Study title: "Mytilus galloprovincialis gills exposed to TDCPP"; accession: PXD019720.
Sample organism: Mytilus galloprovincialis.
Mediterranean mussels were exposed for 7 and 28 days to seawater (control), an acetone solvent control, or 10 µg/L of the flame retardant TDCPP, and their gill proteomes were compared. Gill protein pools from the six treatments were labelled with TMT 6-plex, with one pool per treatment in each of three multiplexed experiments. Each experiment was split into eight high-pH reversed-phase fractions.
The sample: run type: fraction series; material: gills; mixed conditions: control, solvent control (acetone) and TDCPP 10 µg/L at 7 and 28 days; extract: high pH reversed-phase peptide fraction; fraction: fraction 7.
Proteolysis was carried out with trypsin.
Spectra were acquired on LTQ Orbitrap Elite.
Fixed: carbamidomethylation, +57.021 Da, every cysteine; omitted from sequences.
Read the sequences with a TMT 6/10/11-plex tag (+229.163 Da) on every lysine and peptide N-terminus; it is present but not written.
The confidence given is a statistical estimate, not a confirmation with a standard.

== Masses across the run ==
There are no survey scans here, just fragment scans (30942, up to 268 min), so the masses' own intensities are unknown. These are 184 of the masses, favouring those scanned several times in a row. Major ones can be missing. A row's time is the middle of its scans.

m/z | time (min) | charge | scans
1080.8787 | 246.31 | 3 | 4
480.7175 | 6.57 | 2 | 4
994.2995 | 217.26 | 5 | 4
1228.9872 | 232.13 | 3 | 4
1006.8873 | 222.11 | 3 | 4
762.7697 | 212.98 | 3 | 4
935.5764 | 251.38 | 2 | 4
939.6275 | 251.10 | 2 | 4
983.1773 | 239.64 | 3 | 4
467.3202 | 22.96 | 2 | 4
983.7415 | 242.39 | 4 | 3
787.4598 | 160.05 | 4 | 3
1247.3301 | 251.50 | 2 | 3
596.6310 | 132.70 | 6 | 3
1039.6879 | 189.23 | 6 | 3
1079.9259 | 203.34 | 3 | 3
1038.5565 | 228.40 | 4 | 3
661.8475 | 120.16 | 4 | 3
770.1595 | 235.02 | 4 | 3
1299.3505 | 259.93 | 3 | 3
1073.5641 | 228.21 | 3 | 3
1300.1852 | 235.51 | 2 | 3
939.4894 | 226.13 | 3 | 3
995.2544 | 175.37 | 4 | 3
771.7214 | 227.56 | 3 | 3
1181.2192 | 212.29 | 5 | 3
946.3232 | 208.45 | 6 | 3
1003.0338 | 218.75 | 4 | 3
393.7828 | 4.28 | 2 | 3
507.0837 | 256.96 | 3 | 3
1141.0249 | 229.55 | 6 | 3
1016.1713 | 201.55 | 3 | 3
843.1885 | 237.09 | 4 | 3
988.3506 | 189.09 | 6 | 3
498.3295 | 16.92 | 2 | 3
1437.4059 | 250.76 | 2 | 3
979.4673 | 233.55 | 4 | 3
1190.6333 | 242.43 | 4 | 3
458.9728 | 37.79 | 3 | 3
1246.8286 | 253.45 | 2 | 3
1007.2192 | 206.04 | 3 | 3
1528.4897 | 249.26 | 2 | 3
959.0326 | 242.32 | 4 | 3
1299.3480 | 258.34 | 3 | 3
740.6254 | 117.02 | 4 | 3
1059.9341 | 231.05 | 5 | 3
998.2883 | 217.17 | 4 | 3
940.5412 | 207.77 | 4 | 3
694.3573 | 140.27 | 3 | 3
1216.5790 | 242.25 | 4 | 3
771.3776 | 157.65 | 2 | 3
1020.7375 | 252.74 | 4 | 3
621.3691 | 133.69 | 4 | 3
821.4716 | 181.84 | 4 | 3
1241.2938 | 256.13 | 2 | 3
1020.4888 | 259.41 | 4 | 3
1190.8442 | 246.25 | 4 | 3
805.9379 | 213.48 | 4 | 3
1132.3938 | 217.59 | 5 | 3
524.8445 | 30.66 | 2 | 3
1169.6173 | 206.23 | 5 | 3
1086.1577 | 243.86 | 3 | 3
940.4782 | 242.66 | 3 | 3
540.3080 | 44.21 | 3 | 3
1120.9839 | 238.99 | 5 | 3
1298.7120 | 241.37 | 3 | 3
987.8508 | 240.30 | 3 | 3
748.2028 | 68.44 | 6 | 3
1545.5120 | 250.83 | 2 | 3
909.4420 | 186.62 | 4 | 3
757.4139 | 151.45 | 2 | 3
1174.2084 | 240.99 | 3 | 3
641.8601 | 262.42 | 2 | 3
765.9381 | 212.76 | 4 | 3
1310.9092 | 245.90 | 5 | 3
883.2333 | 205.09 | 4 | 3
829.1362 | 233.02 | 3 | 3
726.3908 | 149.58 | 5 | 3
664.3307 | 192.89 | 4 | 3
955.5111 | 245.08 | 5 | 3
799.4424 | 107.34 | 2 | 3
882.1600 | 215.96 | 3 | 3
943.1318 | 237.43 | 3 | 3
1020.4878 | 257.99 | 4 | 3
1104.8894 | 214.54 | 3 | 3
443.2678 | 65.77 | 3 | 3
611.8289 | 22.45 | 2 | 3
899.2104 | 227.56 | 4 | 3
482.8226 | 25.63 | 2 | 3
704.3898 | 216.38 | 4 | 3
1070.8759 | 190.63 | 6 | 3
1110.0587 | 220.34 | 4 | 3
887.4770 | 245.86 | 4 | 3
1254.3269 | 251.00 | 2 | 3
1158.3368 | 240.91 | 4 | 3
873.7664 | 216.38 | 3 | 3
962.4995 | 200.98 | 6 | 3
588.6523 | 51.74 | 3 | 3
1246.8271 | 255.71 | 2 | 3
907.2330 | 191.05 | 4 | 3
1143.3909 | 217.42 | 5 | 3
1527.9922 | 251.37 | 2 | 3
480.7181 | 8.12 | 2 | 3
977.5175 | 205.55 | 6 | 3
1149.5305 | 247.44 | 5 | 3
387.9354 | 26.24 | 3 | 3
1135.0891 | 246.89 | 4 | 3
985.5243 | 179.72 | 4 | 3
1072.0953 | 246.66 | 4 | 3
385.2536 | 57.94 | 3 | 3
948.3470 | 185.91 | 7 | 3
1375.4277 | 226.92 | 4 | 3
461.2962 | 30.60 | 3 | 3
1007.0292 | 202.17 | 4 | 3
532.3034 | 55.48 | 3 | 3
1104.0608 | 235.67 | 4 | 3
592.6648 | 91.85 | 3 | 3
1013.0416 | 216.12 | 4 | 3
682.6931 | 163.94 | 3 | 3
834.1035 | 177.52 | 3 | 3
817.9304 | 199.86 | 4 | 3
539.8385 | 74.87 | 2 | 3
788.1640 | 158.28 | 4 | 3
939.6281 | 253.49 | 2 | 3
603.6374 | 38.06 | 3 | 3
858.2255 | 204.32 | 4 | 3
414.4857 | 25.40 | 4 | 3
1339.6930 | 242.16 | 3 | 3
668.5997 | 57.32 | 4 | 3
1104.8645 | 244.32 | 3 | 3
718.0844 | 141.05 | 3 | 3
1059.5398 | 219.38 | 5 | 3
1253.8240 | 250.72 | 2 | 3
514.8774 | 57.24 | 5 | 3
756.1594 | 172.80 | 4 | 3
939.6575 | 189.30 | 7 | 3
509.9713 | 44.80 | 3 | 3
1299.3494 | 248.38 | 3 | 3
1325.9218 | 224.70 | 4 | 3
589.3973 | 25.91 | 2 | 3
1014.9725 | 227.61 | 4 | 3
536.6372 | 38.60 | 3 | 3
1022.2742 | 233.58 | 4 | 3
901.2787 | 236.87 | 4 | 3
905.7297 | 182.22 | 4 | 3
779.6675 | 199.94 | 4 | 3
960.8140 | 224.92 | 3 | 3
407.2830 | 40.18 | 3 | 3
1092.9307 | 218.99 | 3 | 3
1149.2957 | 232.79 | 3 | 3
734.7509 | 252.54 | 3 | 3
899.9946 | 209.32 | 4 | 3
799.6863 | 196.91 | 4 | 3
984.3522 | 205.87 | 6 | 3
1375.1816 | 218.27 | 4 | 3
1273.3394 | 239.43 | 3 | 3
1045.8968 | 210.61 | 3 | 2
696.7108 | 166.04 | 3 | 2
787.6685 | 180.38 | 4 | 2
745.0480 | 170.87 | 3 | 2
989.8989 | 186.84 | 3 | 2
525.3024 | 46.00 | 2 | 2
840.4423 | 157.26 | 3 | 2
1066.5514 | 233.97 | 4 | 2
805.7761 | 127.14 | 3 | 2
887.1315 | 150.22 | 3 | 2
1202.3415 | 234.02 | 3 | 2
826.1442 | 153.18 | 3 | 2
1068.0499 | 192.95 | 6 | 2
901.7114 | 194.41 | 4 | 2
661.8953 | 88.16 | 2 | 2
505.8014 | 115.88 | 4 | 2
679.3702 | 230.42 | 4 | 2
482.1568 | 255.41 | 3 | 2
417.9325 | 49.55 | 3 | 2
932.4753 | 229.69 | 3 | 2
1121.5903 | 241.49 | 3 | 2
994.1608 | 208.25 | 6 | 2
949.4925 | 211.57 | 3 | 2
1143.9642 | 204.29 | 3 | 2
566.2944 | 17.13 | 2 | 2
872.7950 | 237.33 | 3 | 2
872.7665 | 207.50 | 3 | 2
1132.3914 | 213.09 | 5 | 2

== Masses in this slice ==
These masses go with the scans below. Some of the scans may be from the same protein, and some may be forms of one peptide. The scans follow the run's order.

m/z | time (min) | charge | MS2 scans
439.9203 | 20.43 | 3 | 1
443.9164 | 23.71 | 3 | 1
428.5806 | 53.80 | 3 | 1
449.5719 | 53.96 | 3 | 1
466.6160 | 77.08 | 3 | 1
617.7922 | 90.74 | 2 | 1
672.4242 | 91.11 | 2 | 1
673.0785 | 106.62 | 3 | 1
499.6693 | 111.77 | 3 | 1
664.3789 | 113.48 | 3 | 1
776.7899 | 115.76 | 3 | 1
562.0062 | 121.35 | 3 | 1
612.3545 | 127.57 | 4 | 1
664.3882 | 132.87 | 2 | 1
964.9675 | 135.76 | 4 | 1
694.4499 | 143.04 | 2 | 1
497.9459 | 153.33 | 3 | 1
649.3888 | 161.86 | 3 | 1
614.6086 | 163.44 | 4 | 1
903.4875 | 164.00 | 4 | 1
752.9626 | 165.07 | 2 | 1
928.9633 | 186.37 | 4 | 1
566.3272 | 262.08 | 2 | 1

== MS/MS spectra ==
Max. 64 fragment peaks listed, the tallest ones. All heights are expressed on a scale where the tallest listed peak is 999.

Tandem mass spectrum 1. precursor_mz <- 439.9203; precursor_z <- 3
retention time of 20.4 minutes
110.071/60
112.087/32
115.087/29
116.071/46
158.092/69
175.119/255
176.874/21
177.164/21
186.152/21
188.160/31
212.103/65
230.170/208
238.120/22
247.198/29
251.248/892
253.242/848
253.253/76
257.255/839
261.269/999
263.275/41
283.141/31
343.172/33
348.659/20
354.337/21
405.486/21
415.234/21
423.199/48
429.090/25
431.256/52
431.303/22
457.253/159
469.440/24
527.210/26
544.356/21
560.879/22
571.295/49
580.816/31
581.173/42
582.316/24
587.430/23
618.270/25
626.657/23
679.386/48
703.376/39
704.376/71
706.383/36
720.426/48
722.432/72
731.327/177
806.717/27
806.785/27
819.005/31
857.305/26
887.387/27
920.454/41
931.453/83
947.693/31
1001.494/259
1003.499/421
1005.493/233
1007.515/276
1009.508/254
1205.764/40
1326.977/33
Assignments: {"175.119": "y1+ +R", "457.253": "y4+ +PNA", "571.295": "y5+ +N", "731.327": "y6+ +C", "587.430": "b1+ +K", "431.256": "b3++ +CN", "158.092": "y1-NH3+", "343.172": "y3-NH3+", "112.087": "immonium R-NH3", "230.170": "whole tag"}
Sequence: KCNPNAR
Confidence: 90%
Protein: Ankyrin (MGAL_10B052103, A0A8B6H9A3)

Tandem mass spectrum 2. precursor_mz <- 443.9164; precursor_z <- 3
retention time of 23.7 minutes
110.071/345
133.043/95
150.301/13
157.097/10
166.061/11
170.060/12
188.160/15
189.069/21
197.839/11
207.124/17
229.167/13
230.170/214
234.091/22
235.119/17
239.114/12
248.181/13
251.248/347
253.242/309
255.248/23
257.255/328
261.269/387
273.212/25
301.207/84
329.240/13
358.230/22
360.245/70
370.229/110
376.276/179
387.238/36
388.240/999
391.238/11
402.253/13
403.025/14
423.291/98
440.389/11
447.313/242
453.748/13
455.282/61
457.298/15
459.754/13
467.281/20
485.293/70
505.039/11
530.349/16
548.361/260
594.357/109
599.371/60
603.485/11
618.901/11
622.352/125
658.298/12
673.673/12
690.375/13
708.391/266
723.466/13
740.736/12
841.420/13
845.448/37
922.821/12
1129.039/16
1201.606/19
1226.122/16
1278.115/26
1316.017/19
Assignments: {"376.276": "y1+ +K", "447.313": "y2+ +A", "548.361": "y3+ +T", "708.391": "y4+ +C", "845.448": "y5+ +H", "301.207": "b1+ +A", "388.240": "b2+ +S", "485.293": "b3+ +P", "622.352": "b4+ +H", "530.349": "y3-H2O+", "690.375": "y4-H2O+", "370.229": "b2-H2O+", "467.281": "b3-H2O+", "273.212": "a1+", "360.245": "a2+", "457.298": "a3+", "594.357": "a4+", "207.124": "int(PH-CO)", "235.119": "int(PH)", "110.071": "immonium H", "133.043": "immonium C(cam)", "230.170": "whole tag"}
Sequence: ASPHCTAK
Confidence: 99%
Protein: Ankyrin (MGAL_10B052103, A0A8B6H9A3)

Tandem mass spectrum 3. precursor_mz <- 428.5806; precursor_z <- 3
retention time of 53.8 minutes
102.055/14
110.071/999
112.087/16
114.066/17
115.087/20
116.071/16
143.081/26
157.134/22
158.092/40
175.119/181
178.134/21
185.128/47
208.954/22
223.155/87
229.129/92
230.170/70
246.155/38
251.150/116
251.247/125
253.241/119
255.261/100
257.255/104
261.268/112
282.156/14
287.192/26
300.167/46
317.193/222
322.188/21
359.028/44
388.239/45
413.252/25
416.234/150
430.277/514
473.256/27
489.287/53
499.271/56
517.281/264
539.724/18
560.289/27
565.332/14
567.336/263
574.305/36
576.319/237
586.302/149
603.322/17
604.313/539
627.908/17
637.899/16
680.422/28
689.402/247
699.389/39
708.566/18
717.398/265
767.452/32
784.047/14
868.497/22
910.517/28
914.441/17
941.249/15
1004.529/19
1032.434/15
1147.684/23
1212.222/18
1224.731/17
Assignments: {"175.119": "y1+ +R", "246.155": "y2+ +A", "317.193": "y3+ +A", "430.277": "y4+ +L", "567.336": "y5+ +H", "680.422": "y6+ +L", "767.452": "y7+ +S", "868.497": "y8+ +T", "499.271": "y9++ +E", "287.192": "b1+ +G", "416.234": "b2+ +E", "517.281": "b3+ +T", "604.313": "b4+ +S", "717.398": "b5+ +L", "158.092": "y1-NH3+", "229.129": "y2-NH3+", "300.167": "y3-NH3+", "413.252": "y4-NH3+", "586.302": "b4-H2O+", "699.389": "b5-H2O+", "388.239": "a2+", "489.287": "a3+", "576.319": "a4+", "689.402": "a5+", "115.087": "int(AA-CO)", "143.081": "int(AA)", "157.134": "int(LA-CO)", "185.128": "int(LA)", "223.155": "int(LH-CO)", "251.150": "int(LH)", "322.188": "int(HLA)", "102.055": "immonium E", "110.071": "immonium H", "112.087": "immonium R-NH3", "230.170": "whole tag"}
Sequence: GETSLHLAAR
Confidence: 99%
Protein: Ankyrin (MGAL_10B052103, A0A8B6H9A3)

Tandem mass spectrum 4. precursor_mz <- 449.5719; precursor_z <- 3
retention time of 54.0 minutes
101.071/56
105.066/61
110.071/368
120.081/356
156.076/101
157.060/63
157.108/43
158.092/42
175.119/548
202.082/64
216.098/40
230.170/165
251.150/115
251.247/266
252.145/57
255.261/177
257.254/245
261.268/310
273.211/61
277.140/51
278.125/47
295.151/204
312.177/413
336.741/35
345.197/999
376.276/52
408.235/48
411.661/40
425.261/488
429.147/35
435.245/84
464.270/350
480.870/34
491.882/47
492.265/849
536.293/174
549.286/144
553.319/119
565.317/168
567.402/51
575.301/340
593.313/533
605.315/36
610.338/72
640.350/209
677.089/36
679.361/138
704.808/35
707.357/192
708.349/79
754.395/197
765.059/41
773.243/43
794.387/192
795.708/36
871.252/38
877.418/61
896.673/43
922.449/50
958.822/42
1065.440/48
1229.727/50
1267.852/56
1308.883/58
Assignments: {"175.119": "y1+ +R", "312.177": "y2+ +H", "425.261": "y3+ +L", "553.319": "y4+ +Q", "640.350": "y5+ +S", "754.395": "y6+ +N", "345.197": "b1+ +D", "492.265": "b2+ +F", "593.313": "b3+ +T", "707.357": "b4+ +N", "794.387": "b5+ +S", "922.449": "b6+ +Q", "157.108": "y1-H2O+", "158.092": "y1-NH3+", "295.151": "y2-NH3+", "408.235": "y3-NH3+", "536.293": "y4-NH3+", "575.301": "b3-H2O+", "464.270": "a2+", "565.317": "a3+", "679.361": "a4+", "202.082": "int(NS)", "216.098": "int(TN)", "251.150": "int(LH)", "101.071": "immonium Q", "110.071": "immonium H", "120.081": "immonium F", "230.170": "whole tag"}
Sequence: DFTNSQLHR
Confidence: 99%
Protein: Polypyrimidine tract-binding protein 1 (MGAL_10B090586, A0A8B6BKT4)

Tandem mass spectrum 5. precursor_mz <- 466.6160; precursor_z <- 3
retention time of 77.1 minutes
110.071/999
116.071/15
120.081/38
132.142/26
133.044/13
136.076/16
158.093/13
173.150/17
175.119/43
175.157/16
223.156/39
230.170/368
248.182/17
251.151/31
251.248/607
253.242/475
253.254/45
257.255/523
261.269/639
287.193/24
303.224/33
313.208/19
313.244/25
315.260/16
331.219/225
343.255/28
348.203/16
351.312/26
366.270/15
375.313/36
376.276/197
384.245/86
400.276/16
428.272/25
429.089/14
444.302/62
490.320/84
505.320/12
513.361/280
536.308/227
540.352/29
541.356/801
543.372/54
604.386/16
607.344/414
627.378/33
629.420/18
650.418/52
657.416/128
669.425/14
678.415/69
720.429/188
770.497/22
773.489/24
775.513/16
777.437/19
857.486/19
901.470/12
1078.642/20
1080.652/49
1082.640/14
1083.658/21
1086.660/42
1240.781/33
Assignments: {"376.276": "y1+ +K", "536.308": "y2+ +C", "607.344": "y3+ +A", "720.429": "y4+ +I", "857.486": "y5+ +H", "331.219": "b1+ +T", "428.272": "b2+ +P", "541.356": "b3+ +L", "678.415": "b4+ +H", "773.489": "b5-H2O+", "303.224": "a1+", "400.276": "a2+", "513.361": "a3+", "650.418": "a4+", "223.156": "int(LH-CO)", "251.151": "int(LH)", "348.203": "int(PLH)", "110.071": "immonium H", "133.044": "immonium C(cam)", "230.170": "whole tag"}
Sequence: TPLHIACK
Confidence: 98%
Protein: Ankyrin (MGAL_10B052103, A0A8B6H9A3)

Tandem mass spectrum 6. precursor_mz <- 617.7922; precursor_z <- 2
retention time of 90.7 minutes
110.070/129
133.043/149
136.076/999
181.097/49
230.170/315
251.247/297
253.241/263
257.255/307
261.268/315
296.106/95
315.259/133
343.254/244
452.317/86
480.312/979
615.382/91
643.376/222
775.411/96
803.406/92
Assignments: {"343.254": "b1+ +I", "480.312": "b2+ +H", "643.376": "b3+ +Y", "803.406": "b4+ +C", "315.259": "a1+", "452.317": "a2+", "615.382": "a3+", "775.411": "a4+", "110.070": "immonium H", "133.043": "immonium C(cam)", "136.076": "immonium Y", "230.170": "whole tag"}
Sequence: IHYCYYS
Confidence: 95%
Protein: Apextrin C-terminal domain-containing protein (MGAL_10B087109, A0A8B6ECZ6)

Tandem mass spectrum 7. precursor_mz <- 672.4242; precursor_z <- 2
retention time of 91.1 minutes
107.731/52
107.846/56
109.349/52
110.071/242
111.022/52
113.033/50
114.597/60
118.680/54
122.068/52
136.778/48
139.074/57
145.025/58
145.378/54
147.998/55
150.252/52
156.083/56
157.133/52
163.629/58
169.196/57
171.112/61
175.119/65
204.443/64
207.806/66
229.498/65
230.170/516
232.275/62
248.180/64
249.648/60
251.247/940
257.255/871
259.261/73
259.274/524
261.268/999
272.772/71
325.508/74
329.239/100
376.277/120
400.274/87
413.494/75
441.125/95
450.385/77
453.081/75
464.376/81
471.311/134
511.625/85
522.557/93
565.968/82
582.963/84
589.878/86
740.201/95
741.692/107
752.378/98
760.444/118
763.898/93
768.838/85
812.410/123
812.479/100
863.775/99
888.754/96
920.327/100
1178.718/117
Assignments: {"376.277": "y1+ +K", "760.444": "y5+", "329.239": "b1+ +V", "400.274": "b2+ +A", "471.311": "b3+ +A", "812.479": "b6+ +INN", "230.170": "whole tag"}
Sequence: VAAINNVGK
Confidence: 90%
Protein: Fibronectin type-III domain-containing protein (MGAL_10B071863, A0A8B6CPP7)

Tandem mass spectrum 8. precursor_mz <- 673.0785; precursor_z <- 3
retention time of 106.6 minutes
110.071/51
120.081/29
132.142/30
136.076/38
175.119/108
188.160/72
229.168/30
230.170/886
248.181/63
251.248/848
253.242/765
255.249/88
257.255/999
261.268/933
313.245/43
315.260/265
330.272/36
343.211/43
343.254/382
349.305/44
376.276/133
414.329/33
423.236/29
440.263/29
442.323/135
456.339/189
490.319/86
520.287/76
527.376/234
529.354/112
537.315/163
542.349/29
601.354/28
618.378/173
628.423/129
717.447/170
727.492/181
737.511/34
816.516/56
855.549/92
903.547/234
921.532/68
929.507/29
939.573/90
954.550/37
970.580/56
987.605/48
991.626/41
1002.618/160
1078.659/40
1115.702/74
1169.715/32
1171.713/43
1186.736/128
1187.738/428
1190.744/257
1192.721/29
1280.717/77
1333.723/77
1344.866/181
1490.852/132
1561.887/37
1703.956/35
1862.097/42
Assignments: {"175.119": "y1+ +R", "343.211": "y3+ +PA", "440.263": "y4+ +P", "537.315": "y5+ +P", "991.626": "y7+ +PK", "1078.659": "y8+ +S", "1280.717": "y10+ +SD", "1490.852": "y12+ +PI", "1561.887": "y13+ +A", "343.254": "b1+ +I", "456.339": "b2+ +I", "527.376": "b3+ +A", "737.511": "b5+ +PI", "939.573": "b7+ +SD", "423.236": "y4-NH3+", "520.287": "y5-NH3+", "315.260": "a1+", "230.170": "whole tag"}
Sequence: IIAPISDSPKPPPAR
Confidence: 99%
Protein: 6-phosphogluconolactonase (MGAL_10B018341, A0A8B6DR60)

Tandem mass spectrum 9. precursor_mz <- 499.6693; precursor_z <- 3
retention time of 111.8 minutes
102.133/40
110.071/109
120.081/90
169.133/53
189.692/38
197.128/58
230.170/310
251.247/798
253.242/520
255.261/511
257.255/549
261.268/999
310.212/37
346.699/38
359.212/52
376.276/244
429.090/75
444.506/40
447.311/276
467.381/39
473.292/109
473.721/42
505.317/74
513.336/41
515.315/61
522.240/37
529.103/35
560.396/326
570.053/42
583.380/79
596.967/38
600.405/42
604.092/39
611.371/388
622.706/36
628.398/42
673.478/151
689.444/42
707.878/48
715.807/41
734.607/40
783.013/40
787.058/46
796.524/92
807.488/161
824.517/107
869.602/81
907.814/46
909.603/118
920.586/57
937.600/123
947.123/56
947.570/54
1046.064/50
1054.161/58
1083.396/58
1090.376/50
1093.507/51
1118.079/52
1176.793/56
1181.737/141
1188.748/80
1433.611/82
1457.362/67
Assignments: {"376.276": "y1+ +K", "447.311": "y2+ +A", "560.396": "y3+ +L", "673.478": "y4+ +I", "869.602": "y6+ +PV", "359.212": "b1+ +E", "515.315": "b2+ +R", "628.398": "b3+ +L", "824.517": "b5+ +PV", "937.600": "b6+ +I", "611.371": "b3-NH3+", "807.488": "b5-NH3+", "600.405": "a3+", "796.524": "a5+", "909.603": "a6+", "310.212": "int(LPV)", "230.170": "whole tag"}
Sequence: ERLPVILAK
Confidence: 99%
Protein: Sugar phosphate phosphatase (MGAL_10B091110, A0A8B6BR76)

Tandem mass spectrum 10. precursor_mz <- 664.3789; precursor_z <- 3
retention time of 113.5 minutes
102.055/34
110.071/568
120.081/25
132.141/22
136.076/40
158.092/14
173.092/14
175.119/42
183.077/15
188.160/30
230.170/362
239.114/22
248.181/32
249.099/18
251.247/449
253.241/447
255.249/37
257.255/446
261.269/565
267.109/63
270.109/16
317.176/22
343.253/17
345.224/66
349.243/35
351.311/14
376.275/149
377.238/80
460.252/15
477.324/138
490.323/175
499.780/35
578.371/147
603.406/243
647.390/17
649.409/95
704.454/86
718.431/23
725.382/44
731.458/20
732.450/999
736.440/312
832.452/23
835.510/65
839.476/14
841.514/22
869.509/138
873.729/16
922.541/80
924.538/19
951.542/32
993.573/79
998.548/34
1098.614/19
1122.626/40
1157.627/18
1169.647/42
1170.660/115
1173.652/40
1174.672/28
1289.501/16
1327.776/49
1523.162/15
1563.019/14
Assignments: {"376.275": "y1+ +K", "477.324": "y2+ +T", "578.371": "y3+ +T", "649.409": "y4+ +A", "736.440": "y5+ +S", "835.510": "y6+ +V", "922.541": "y7+ +S", "993.573": "y8+ +A", "1122.626": "y9+ +E", "377.238": "b1+ +F", "490.323": "b2+ +L", "603.406": "b3+ +L", "732.450": "b4+ +E", "869.509": "b5+ +H", "998.548": "b6+ +E", "499.780": "b6++", "718.431": "y5-H2O+", "349.243": "a1+", "704.454": "a4+", "841.514": "a5+", "173.092": "int(AT)", "239.114": "int(EH-CO)", "249.099": "int(EH-H2O)", "267.109": "int(EH)", "102.055": "immonium E", "110.071": "immonium H", "120.081": "immonium F", "230.170": "whole tag"}
Sequence: FLLEHEASVSATTK
Confidence: 99%
Protein: Ankyrin (MGAL_10B052103, A0A8B6H9A3)

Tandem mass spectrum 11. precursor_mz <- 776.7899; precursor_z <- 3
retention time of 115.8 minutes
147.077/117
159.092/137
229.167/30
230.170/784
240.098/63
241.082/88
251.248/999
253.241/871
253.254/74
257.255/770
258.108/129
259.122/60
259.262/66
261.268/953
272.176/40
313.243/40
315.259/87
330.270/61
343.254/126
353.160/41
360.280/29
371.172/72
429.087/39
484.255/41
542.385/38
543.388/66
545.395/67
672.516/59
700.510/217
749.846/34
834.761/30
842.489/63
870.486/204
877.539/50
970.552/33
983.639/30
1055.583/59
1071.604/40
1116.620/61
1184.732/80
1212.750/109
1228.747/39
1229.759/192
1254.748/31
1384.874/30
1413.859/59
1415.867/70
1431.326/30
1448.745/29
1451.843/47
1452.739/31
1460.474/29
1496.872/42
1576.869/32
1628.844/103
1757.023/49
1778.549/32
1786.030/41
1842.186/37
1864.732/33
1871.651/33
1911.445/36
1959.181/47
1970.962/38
Assignments: {"147.077": "y1+ +Q", "1116.620": "y7+", "1628.844": "y12+", "343.254": "b1+ +L", "700.510": "b2+ +K", "877.539": "b10++", "258.108": "y2-H2O+", "315.259": "a1+", "672.516": "a2+", "159.092": "immonium W", "230.170": "whole tag"}
Sequence: LKPANTEKPSWIEQ
Confidence: 90%
Protein: Arfaptin (MGAL_10B009913, A0A8B6EKJ7)

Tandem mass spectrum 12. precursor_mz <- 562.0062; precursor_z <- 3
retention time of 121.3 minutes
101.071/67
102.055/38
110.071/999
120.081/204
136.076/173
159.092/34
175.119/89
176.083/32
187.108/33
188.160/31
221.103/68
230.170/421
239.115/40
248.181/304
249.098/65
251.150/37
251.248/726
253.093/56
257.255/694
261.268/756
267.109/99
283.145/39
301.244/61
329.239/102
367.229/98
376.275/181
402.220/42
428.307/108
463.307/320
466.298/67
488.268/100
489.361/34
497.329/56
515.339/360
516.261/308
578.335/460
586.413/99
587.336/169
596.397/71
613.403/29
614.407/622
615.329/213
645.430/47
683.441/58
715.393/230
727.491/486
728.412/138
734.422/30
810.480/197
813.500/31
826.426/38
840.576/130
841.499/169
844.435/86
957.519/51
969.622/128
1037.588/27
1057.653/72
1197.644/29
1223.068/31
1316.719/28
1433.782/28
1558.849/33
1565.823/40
Assignments: {"376.275": "y1+ +K", "463.307": "y2+ +S", "578.335": "y3+ +D", "715.393": "y4+ +H", "844.435": "y5+ +E", "957.519": "y6+ +L", "329.239": "b1+ +V", "428.307": "b2+ +V", "515.339": "b3+ +S", "614.407": "b4+ +V", "727.491": "b5+ +L", "840.576": "b6+ +L", "969.622": "b7+ +E", "826.426": "y5-H2O+", "497.329": "b3-H2O+", "596.397": "b4-H2O+", "301.244": "a1+", "586.413": "a4+", "187.108": "int(VS)", "239.115": "int(EH-CO)", "249.098": "int(EH-H2O)", "253.093": "int(HD)", "267.109": "int(EH)", "102.055": "immonium E", "110.071": "immonium H", "230.170": "whole tag"}
Sequence: VVSVLLEHDSK
Confidence: 99%
Protein: Ankyrin (MGAL_10B052103, A0A8B6H9A3)

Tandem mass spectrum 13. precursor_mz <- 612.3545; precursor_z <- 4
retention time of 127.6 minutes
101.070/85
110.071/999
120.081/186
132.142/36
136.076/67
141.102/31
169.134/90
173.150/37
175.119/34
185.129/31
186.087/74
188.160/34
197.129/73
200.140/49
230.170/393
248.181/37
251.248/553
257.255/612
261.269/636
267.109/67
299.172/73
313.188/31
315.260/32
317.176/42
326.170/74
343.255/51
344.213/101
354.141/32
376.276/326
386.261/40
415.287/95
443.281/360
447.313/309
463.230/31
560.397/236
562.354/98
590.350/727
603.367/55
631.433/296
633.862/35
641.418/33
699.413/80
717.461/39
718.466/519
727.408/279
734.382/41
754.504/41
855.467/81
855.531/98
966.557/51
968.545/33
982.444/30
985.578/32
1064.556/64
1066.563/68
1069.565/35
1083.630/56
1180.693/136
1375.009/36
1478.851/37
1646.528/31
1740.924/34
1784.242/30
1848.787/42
Assignments: {"376.276": "y1+ +K", "447.313": "y2+ +A", "560.397": "y3+ +I", "631.433": "y4+ +A", "718.466": "y5+ +S", "855.531": "y6+ +H", "1083.630": "y8+ +VE", "1180.693": "y9+ +P", "1478.851": "y12+ +ANL", "344.213": "b1+ +N", "443.281": "b2+ +V", "590.350": "b3+ +F", "727.408": "b4+ +H", "855.467": "b5+ +Q", "968.545": "b6+ +L", "633.862": "b9++ +ANL", "966.557": "y7-H2O+", "415.287": "a2+", "562.354": "a3+", "699.413": "a4+", "169.134": "int(PV-CO)", "185.129": "int(LA)", "186.087": "int(AN)", "197.129": "int(PV)", "267.109": "int(EH)", "299.172": "int(LAN)", "313.188": "int(QLA)", "326.170": "int(PVE)", "354.141": "int(EHS)", "463.230": "int(PVEH)", "101.070": "immonium Q", "110.071": "immonium H", "120.081": "immonium F", "230.170": "whole tag"}
Sequence: NVFHQLANLPVEHSAIAK
Confidence: 99%
Protein: Protein HID1 (MGAL_10B078980, A0A8B6BQS7)

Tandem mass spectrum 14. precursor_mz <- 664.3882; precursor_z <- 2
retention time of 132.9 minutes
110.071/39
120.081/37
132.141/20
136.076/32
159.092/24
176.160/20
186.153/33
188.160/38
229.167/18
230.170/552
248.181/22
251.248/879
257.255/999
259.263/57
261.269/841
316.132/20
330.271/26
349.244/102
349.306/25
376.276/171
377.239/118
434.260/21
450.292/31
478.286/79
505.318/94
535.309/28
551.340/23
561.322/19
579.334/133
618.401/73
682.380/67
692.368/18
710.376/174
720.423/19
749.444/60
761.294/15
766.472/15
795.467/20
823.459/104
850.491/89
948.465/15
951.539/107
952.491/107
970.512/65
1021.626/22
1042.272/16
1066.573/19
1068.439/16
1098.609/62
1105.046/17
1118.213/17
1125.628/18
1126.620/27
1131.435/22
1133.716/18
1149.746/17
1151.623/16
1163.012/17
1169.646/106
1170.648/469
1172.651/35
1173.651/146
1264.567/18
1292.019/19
Assignments: {"376.276": "y1+ +K", "505.318": "y2+ +E", "618.401": "y3+ +L", "749.444": "y4+ +M", "850.491": "y5+ +T", "951.539": "y6+ +T", "377.239": "b1+ +F", "478.286": "b2+ +T", "579.334": "b3+ +T", "710.376": "b4+ +M", "823.459": "b5+ +L", "561.322": "b3-H2O+", "692.368": "b4-H2O+", "349.244": "a1+", "450.292": "a2+", "551.340": "a3+", "682.380": "a4+", "795.467": "a5+", "120.081": "immonium F", "230.170": "whole tag"}
Sequence: FTTMLEK
Confidence: 99%
Protein: Uncharacterized protein (MGAL_10B007446, A0A8B6CXF7)

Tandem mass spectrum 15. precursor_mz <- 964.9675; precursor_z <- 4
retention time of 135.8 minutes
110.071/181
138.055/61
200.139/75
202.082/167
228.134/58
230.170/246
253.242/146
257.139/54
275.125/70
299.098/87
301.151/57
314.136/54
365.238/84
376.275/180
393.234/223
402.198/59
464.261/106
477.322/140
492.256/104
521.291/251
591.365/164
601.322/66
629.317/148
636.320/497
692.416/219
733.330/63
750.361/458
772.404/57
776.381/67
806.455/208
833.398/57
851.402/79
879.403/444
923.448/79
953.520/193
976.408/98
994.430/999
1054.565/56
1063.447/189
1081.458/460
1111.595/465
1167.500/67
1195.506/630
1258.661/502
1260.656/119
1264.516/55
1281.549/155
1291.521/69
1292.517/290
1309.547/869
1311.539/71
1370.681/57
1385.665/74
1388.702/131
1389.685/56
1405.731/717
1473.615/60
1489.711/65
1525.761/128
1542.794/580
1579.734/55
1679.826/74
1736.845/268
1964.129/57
Assignments: {"376.275": "y1+ +K", "477.322": "y2+ +T", "591.365": "y3+ +N", "393.234": "b1+ +Y", "521.291": "b2+ +Q", "636.320": "b3+ +D", "750.361": "b4+ +N", "879.403": "b5+ +E", "994.430": "b6+ +D", "733.330": "b4-NH3+", "365.238": "a1+", "464.261": "int(IHNV)", "110.071": "immonium H", "230.170": "whole tag"}
Sequence: YQDNEDIHNVNDVSYN(deam)HHFYGIFGRNTK as its M+1 isotope
Confidence: 30%
Next best: YQDNEDIHN(deam)VNDVSYNHHFYGIFGRNTK as its M+1 isotope [30%]; YQDNEDIHNVN(deam)DVSYNHHFYGIFGRNTK as its M+1 isotope [25%]
Protein: Apextrin C-terminal domain-containing protein (MGAL_10B087109, A0A8B6ECZ6)

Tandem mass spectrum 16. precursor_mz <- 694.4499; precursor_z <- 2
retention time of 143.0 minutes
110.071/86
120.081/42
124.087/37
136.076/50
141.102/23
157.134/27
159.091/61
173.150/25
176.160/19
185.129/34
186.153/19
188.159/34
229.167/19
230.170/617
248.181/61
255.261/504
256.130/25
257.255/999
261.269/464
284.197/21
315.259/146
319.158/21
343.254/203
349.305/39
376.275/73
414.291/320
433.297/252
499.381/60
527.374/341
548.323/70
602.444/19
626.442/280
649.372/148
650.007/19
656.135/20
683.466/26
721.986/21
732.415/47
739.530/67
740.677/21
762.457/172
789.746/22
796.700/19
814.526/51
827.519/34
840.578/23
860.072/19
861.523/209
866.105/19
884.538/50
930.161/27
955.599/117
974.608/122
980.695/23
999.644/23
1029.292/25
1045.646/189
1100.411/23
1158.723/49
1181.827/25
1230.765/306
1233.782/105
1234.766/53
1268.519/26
Assignments: {"376.275": "y1+ +K", "433.297": "y2+ +G", "548.323": "y3+ +D", "649.372": "y4+ +T", "762.457": "y5+ +I", "861.523": "y6+ +V", "974.608": "y7+ +I", "1045.646": "y8+ +A", "343.254": "b1+ +I", "414.291": "b2+ +A", "527.374": "b3+ +I", "626.442": "b4+ +V", "739.530": "b5+ +I", "840.578": "b6+ +T", "955.599": "b7+ +D", "315.259": "a1+", "499.381": "a3+", "284.197": "int(AIV)", "230.170": "whole tag"}
Sequence: IAIVITDGK
Confidence: 50%
Next best: IAIVLTDGK [50%]
Protein: Collagen, type VI, alpha (MGAL_10B082815, A0A8B6CFS9)

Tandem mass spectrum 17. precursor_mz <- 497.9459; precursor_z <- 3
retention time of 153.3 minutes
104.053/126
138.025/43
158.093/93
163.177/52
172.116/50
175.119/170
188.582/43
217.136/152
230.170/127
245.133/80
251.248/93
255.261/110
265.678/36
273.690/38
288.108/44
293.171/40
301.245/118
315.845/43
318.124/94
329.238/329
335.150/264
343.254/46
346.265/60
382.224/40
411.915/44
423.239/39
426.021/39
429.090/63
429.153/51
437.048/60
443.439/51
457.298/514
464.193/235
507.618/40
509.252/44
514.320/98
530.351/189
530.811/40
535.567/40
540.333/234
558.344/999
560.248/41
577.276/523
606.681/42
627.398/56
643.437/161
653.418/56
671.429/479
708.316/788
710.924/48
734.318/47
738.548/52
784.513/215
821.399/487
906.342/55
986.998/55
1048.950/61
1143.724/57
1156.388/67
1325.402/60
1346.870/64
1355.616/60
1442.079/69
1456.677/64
Assignments: {"175.119": "y1+ +R", "335.150": "y2+ +C", "464.193": "y3+ +E", "577.276": "y4+ +I", "708.316": "y5+ +M", "821.399": "y6+ +L", "329.238": "b1+ +V", "457.298": "b2+ +Q", "558.344": "b3+ +T", "671.429": "b4+ +L", "784.513": "b5+ +L", "158.093": "y1-NH3+", "318.124": "y2-NH3+", "560.248": "y4-NH3+", "540.333": "b3-H2O+", "653.418": "b4-H2O+", "301.245": "a1+", "530.351": "a3+", "643.437": "a4+", "217.136": "int(LM-CO)", "245.133": "int(LM)", "104.053": "immonium M", "230.170": "whole tag"}
Sequence: VQTLLMIECR
Confidence: 99%
Protein: Sodium/potassium-transporting ATPase subunit beta (MGAL_10B069418, A0A8B6G2E0)

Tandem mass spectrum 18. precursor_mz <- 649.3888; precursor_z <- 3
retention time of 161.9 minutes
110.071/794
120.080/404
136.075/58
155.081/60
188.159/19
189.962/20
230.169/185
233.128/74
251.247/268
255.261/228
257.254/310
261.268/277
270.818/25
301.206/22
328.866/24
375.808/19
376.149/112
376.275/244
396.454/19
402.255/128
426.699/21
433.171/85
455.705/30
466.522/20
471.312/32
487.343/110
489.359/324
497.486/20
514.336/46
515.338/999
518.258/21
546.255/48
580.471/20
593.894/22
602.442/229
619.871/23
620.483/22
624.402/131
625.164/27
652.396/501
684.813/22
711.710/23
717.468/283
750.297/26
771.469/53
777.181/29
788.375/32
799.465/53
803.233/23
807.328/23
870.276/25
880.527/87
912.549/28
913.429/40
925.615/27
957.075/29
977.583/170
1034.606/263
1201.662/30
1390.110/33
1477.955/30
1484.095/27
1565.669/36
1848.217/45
Assignments: {"376.275": "y1+ +K", "489.359": "y2+ +L", "602.442": "y3+ +I", "717.468": "y4+ +D", "880.527": "y5+ +Y", "977.583": "y6+ +P", "1034.606": "y7+ +G", "301.206": "b1+ +A", "402.255": "b2+ +T", "515.338": "b3+ +L", "652.396": "b4+ +H", "799.465": "b5+ +F", "912.549": "b6+ +I", "487.343": "a3+", "624.402": "a4+", "771.469": "a5+", "155.081": "int(GP)", "376.149": "int(PYD)", "433.171": "int(GPYD)", "110.071": "immonium H", "120.080": "immonium F", "136.075": "immonium Y", "230.169": "whole tag"}
Sequence: ATLHFIGPYDILK
Confidence: 99%
Protein: Uncharacterized protein (MGAL_10B007446, A0A8B6CXF7)

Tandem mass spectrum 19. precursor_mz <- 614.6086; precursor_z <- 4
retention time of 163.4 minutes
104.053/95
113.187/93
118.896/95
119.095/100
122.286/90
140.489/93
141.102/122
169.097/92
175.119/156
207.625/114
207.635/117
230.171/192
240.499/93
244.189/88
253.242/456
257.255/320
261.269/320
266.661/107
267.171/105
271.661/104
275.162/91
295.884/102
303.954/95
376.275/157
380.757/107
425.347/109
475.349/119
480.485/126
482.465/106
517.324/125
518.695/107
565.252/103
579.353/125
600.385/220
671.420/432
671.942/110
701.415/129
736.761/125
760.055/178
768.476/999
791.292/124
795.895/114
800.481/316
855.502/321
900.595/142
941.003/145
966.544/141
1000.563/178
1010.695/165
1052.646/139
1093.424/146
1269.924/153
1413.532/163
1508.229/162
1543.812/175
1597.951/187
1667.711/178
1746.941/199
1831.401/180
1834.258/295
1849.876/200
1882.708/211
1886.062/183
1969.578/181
Assignments: {"175.119": "y1+ +R", "600.385": "y5+", "671.420": "y6+ +A", "768.476": "y7+ +P", "855.502": "y8+ +S", "900.595": "b4+", "579.353": "b7++ +AAD", "701.415": "b9++ +IM", "966.544": "y9-NH3+", "104.053": "immonium M", "230.171": "whole tag"}
Sequence: ALKEAADIMAQSPAAIQLR
Confidence: 90%
Protein: Band 7 domain-containing protein (MGAL_10B022044, A0A8B6CWV3)

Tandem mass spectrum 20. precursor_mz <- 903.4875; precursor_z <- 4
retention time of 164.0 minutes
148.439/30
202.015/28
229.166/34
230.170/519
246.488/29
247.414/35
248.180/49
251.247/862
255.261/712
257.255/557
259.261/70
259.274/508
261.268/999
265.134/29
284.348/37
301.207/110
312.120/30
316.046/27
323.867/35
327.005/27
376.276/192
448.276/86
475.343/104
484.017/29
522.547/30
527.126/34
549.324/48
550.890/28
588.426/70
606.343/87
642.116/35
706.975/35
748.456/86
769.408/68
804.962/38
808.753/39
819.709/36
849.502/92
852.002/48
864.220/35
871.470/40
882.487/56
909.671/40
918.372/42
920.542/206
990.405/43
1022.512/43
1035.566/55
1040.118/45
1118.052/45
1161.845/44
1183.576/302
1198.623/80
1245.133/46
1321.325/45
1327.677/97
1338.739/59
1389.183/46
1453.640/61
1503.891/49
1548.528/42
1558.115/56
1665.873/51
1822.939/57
Assignments: {"376.276": "y1+ +K", "475.343": "y2+ +V", "588.426": "y3+ +L", "748.456": "y4+ +C", "849.502": "y5+ +T", "920.542": "y6+ +A", "1035.566": "y7+ +D", "1198.623": "y8+ +Y", "1327.677": "y9+ +E", "301.207": "b1+ +A", "448.276": "b2+ +F", "549.324": "b3+ +T", "606.343": "b4+ +G", "769.408": "b5+ +Y", "882.487": "b6+ +L", "1183.576": "b9+ +GED", "230.170": "whole tag"}
Sequence: AFTGYLGEDKEAWKEYDATCLVK
Confidence: 99%
Protein: S-formylglutathione hydrolase (MGAL_10B010033, A0A8B6ED11)

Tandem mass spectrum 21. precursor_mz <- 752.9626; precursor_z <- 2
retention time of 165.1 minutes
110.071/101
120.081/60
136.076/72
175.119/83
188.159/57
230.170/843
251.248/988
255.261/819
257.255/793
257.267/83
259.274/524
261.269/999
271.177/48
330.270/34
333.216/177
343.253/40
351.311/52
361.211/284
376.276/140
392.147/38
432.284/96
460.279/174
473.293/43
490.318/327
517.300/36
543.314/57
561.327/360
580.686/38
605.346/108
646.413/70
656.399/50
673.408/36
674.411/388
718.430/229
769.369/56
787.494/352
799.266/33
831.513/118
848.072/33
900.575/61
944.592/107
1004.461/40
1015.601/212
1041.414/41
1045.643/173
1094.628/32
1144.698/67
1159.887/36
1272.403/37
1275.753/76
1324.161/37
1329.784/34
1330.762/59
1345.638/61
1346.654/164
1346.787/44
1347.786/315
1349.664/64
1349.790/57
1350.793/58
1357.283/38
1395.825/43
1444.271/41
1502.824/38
Assignments: {"376.276": "y1+ +K", "490.318": "y2+ +N", "605.346": "y3+ +D", "718.430": "y4+ +L", "831.513": "y5+ +L", "944.592": "y6+ +L", "1045.643": "y7+ +T", "361.211": "b1+ +M", "460.279": "b2+ +V", "561.327": "b3+ +T", "674.411": "b4+ +L", "787.494": "b5+ +L", "900.575": "b6+ +L", "1015.601": "b7+ +D", "473.293": "y2-NH3+", "543.314": "b3-H2O+", "656.399": "b4-H2O+", "333.216": "a1+", "432.284": "a2+", "646.413": "a4+", "230.170": "whole tag"}
Sequence: MVTLLLDNK
Confidence: 99%
Protein: Ankyrin (MGAL_10B052103, A0A8B6H9A3)

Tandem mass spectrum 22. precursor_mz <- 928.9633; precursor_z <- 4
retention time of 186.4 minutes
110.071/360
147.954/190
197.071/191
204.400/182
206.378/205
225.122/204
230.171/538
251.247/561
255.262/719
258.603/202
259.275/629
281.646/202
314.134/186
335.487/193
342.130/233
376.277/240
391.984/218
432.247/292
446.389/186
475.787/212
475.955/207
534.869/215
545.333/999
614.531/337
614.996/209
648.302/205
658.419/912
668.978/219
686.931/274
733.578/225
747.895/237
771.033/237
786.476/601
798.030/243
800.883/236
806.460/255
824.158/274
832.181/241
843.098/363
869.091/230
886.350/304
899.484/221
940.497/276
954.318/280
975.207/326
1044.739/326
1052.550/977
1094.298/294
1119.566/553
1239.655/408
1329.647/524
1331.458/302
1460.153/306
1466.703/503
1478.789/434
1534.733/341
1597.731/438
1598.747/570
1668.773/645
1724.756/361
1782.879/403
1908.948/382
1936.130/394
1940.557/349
Assignments: {"1052.550": "y9+", "1329.647": "y11+ +NY", "1466.703": "y12+ +H", "1597.731": "y13+ +M", "1668.773": "y14+ +A", "432.247": "b2+ +MA", "545.333": "b3+ +L", "658.419": "b4+ +I", "786.476": "b5+ +Q", "1119.566": "b8+ +MDS", "342.130": "int(PDE)", "110.071": "immonium H", "230.171": "whole tag", "1598.747": "y13+ isotope"}
Sequence: MALIQMDSPDESVTALIAMHNYPLSESNHLR
Confidence: 90%
Protein: Polypyrimidine tract-binding protein 1 (MGAL_10B090586, A0A8B6BKT4)

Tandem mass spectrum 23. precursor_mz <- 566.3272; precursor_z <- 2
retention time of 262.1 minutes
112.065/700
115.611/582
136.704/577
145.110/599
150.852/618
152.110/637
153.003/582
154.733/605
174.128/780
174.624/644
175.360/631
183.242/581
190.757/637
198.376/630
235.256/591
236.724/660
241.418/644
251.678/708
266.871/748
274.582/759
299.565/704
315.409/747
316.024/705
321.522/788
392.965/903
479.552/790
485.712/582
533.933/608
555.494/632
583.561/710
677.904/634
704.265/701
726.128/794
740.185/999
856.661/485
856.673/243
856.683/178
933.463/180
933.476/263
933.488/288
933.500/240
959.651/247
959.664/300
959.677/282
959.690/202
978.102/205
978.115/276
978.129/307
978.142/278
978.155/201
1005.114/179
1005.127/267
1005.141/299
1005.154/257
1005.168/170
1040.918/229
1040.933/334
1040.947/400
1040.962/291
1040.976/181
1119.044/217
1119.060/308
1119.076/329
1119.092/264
Assignments: no assignments
Sequence: no reliable match

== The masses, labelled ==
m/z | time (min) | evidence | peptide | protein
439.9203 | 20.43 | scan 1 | KCNPNAR | Ankyrin (A0A8B6H9A3)
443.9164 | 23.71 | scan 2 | ASPHCTAK | Ankyrin (A0A8B6H9A3)
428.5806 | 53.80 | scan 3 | GETSLHLAAR | Ankyrin (A0A8B6H9A3)
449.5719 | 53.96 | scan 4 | DFTNSQLHR | Polypyrimidine tract-binding protein 1 (A0A8B6BKT4)
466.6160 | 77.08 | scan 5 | TPLHIACK | Ankyrin (A0A8B6H9A3)
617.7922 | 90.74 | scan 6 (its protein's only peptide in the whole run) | IHYCYYS | Apextrin C-terminal domain-containing protein (A0A8B6ECZ6) (rests on one peptide)
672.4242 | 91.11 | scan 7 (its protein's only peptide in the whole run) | VAAINNVGK | Fibronectin type-III domain-containing protein (A0A8B6CPP7) (rests on one peptide)
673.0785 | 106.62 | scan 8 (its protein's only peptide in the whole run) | IIAPISDSPKPPPAR | 6-phosphogluconolactonase (A0A8B6DR60) (rests on one peptide)
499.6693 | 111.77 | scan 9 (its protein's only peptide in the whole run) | ERLPVILAK | Sugar phosphate phosphatase (A0A8B6BR76) (rests on one peptide)
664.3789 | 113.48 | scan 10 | FLLEHEASVSATTK | Ankyrin (A0A8B6H9A3)
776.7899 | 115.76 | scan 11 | LKPANTEKPSWIEQ | Arfaptin (A0A8B6EKJ7)
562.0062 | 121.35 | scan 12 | VVSVLLEHDSK | Ankyrin (A0A8B6H9A3)
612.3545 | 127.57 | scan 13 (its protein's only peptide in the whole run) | NVFHQLANLPVEHSAIAK | Protein HID1 (A0A8B6BQS7) (rests on one peptide)
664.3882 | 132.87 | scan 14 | FTTMLEK | Uncharacterized protein (A0A8B6CXF7)
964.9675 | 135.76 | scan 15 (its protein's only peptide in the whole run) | YQDNEDIHNVNDVSYN(deam)HHFYGIFGRNTK as its M+1 isotope (uncertain) | Apextrin C-terminal domain-containing protein (A0A8B6ECZ6) (rests on one peptide)
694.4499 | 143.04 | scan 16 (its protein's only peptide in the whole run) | IAIVITDGK (I or L uncertain) | Collagen, type VI, alpha (A0A8B6CFS9) (rests on one peptide)
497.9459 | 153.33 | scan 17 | VQTLLMIECR | Sodium/potassium-transporting ATPase subunit beta (A0A8B6G2E0)
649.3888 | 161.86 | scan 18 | ATLHFIGPYDILK | Uncharacterized protein (A0A8B6CXF7)
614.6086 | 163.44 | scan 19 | ALKEAADIMAQSPAAIQLR | Band 7 domain-containing protein (A0A8B6CWV3)
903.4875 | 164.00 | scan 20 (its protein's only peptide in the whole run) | AFTGYLGEDKEAWKEYDATCLVK | S-formylglutathione hydrolase (A0A8B6ED11) (rests on one peptide)
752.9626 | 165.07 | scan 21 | MVTLLLDNK | Ankyrin (A0A8B6H9A3)
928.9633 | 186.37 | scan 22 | MALIQMDSPDESVTALIAMHNYPLSESNHLR | Polypyrimidine tract-binding protein 1 (A0A8B6BKT4)
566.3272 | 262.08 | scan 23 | unlabelled | -

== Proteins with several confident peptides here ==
- Scans 1, 2, 3, 5, 10, 12 and 21: 7 peptides of Ankyrin (MGAL_10B052103, A0A8B6H9A3). These scans cover residues 143-153, 239-247, 346-352, 358-365, 422-431, 578-585 and 704-717 of its 1193 residues.
- Scans 4 and 22: 2 peptides of Polypyrimidine tract-binding protein 1 (MGAL_10B090586, A0A8B6BKT4). These scans cover residues 506-514 and 569-599 of its 607 residues.
- Scans 6 and 15: 2 peptides of Apextrin C-terminal domain-containing protein (MGAL_10B087109, A0A8B6ECZ6). These scans cover residues 43-70 and 207-213 of its 213 residues.
- Scans 14 and 18: 2 peptides of Uncharacterized protein (MGAL_10B007446, A0A8B6CXF7). These scans cover residues 137-143 and 291-303 of its 328 residues.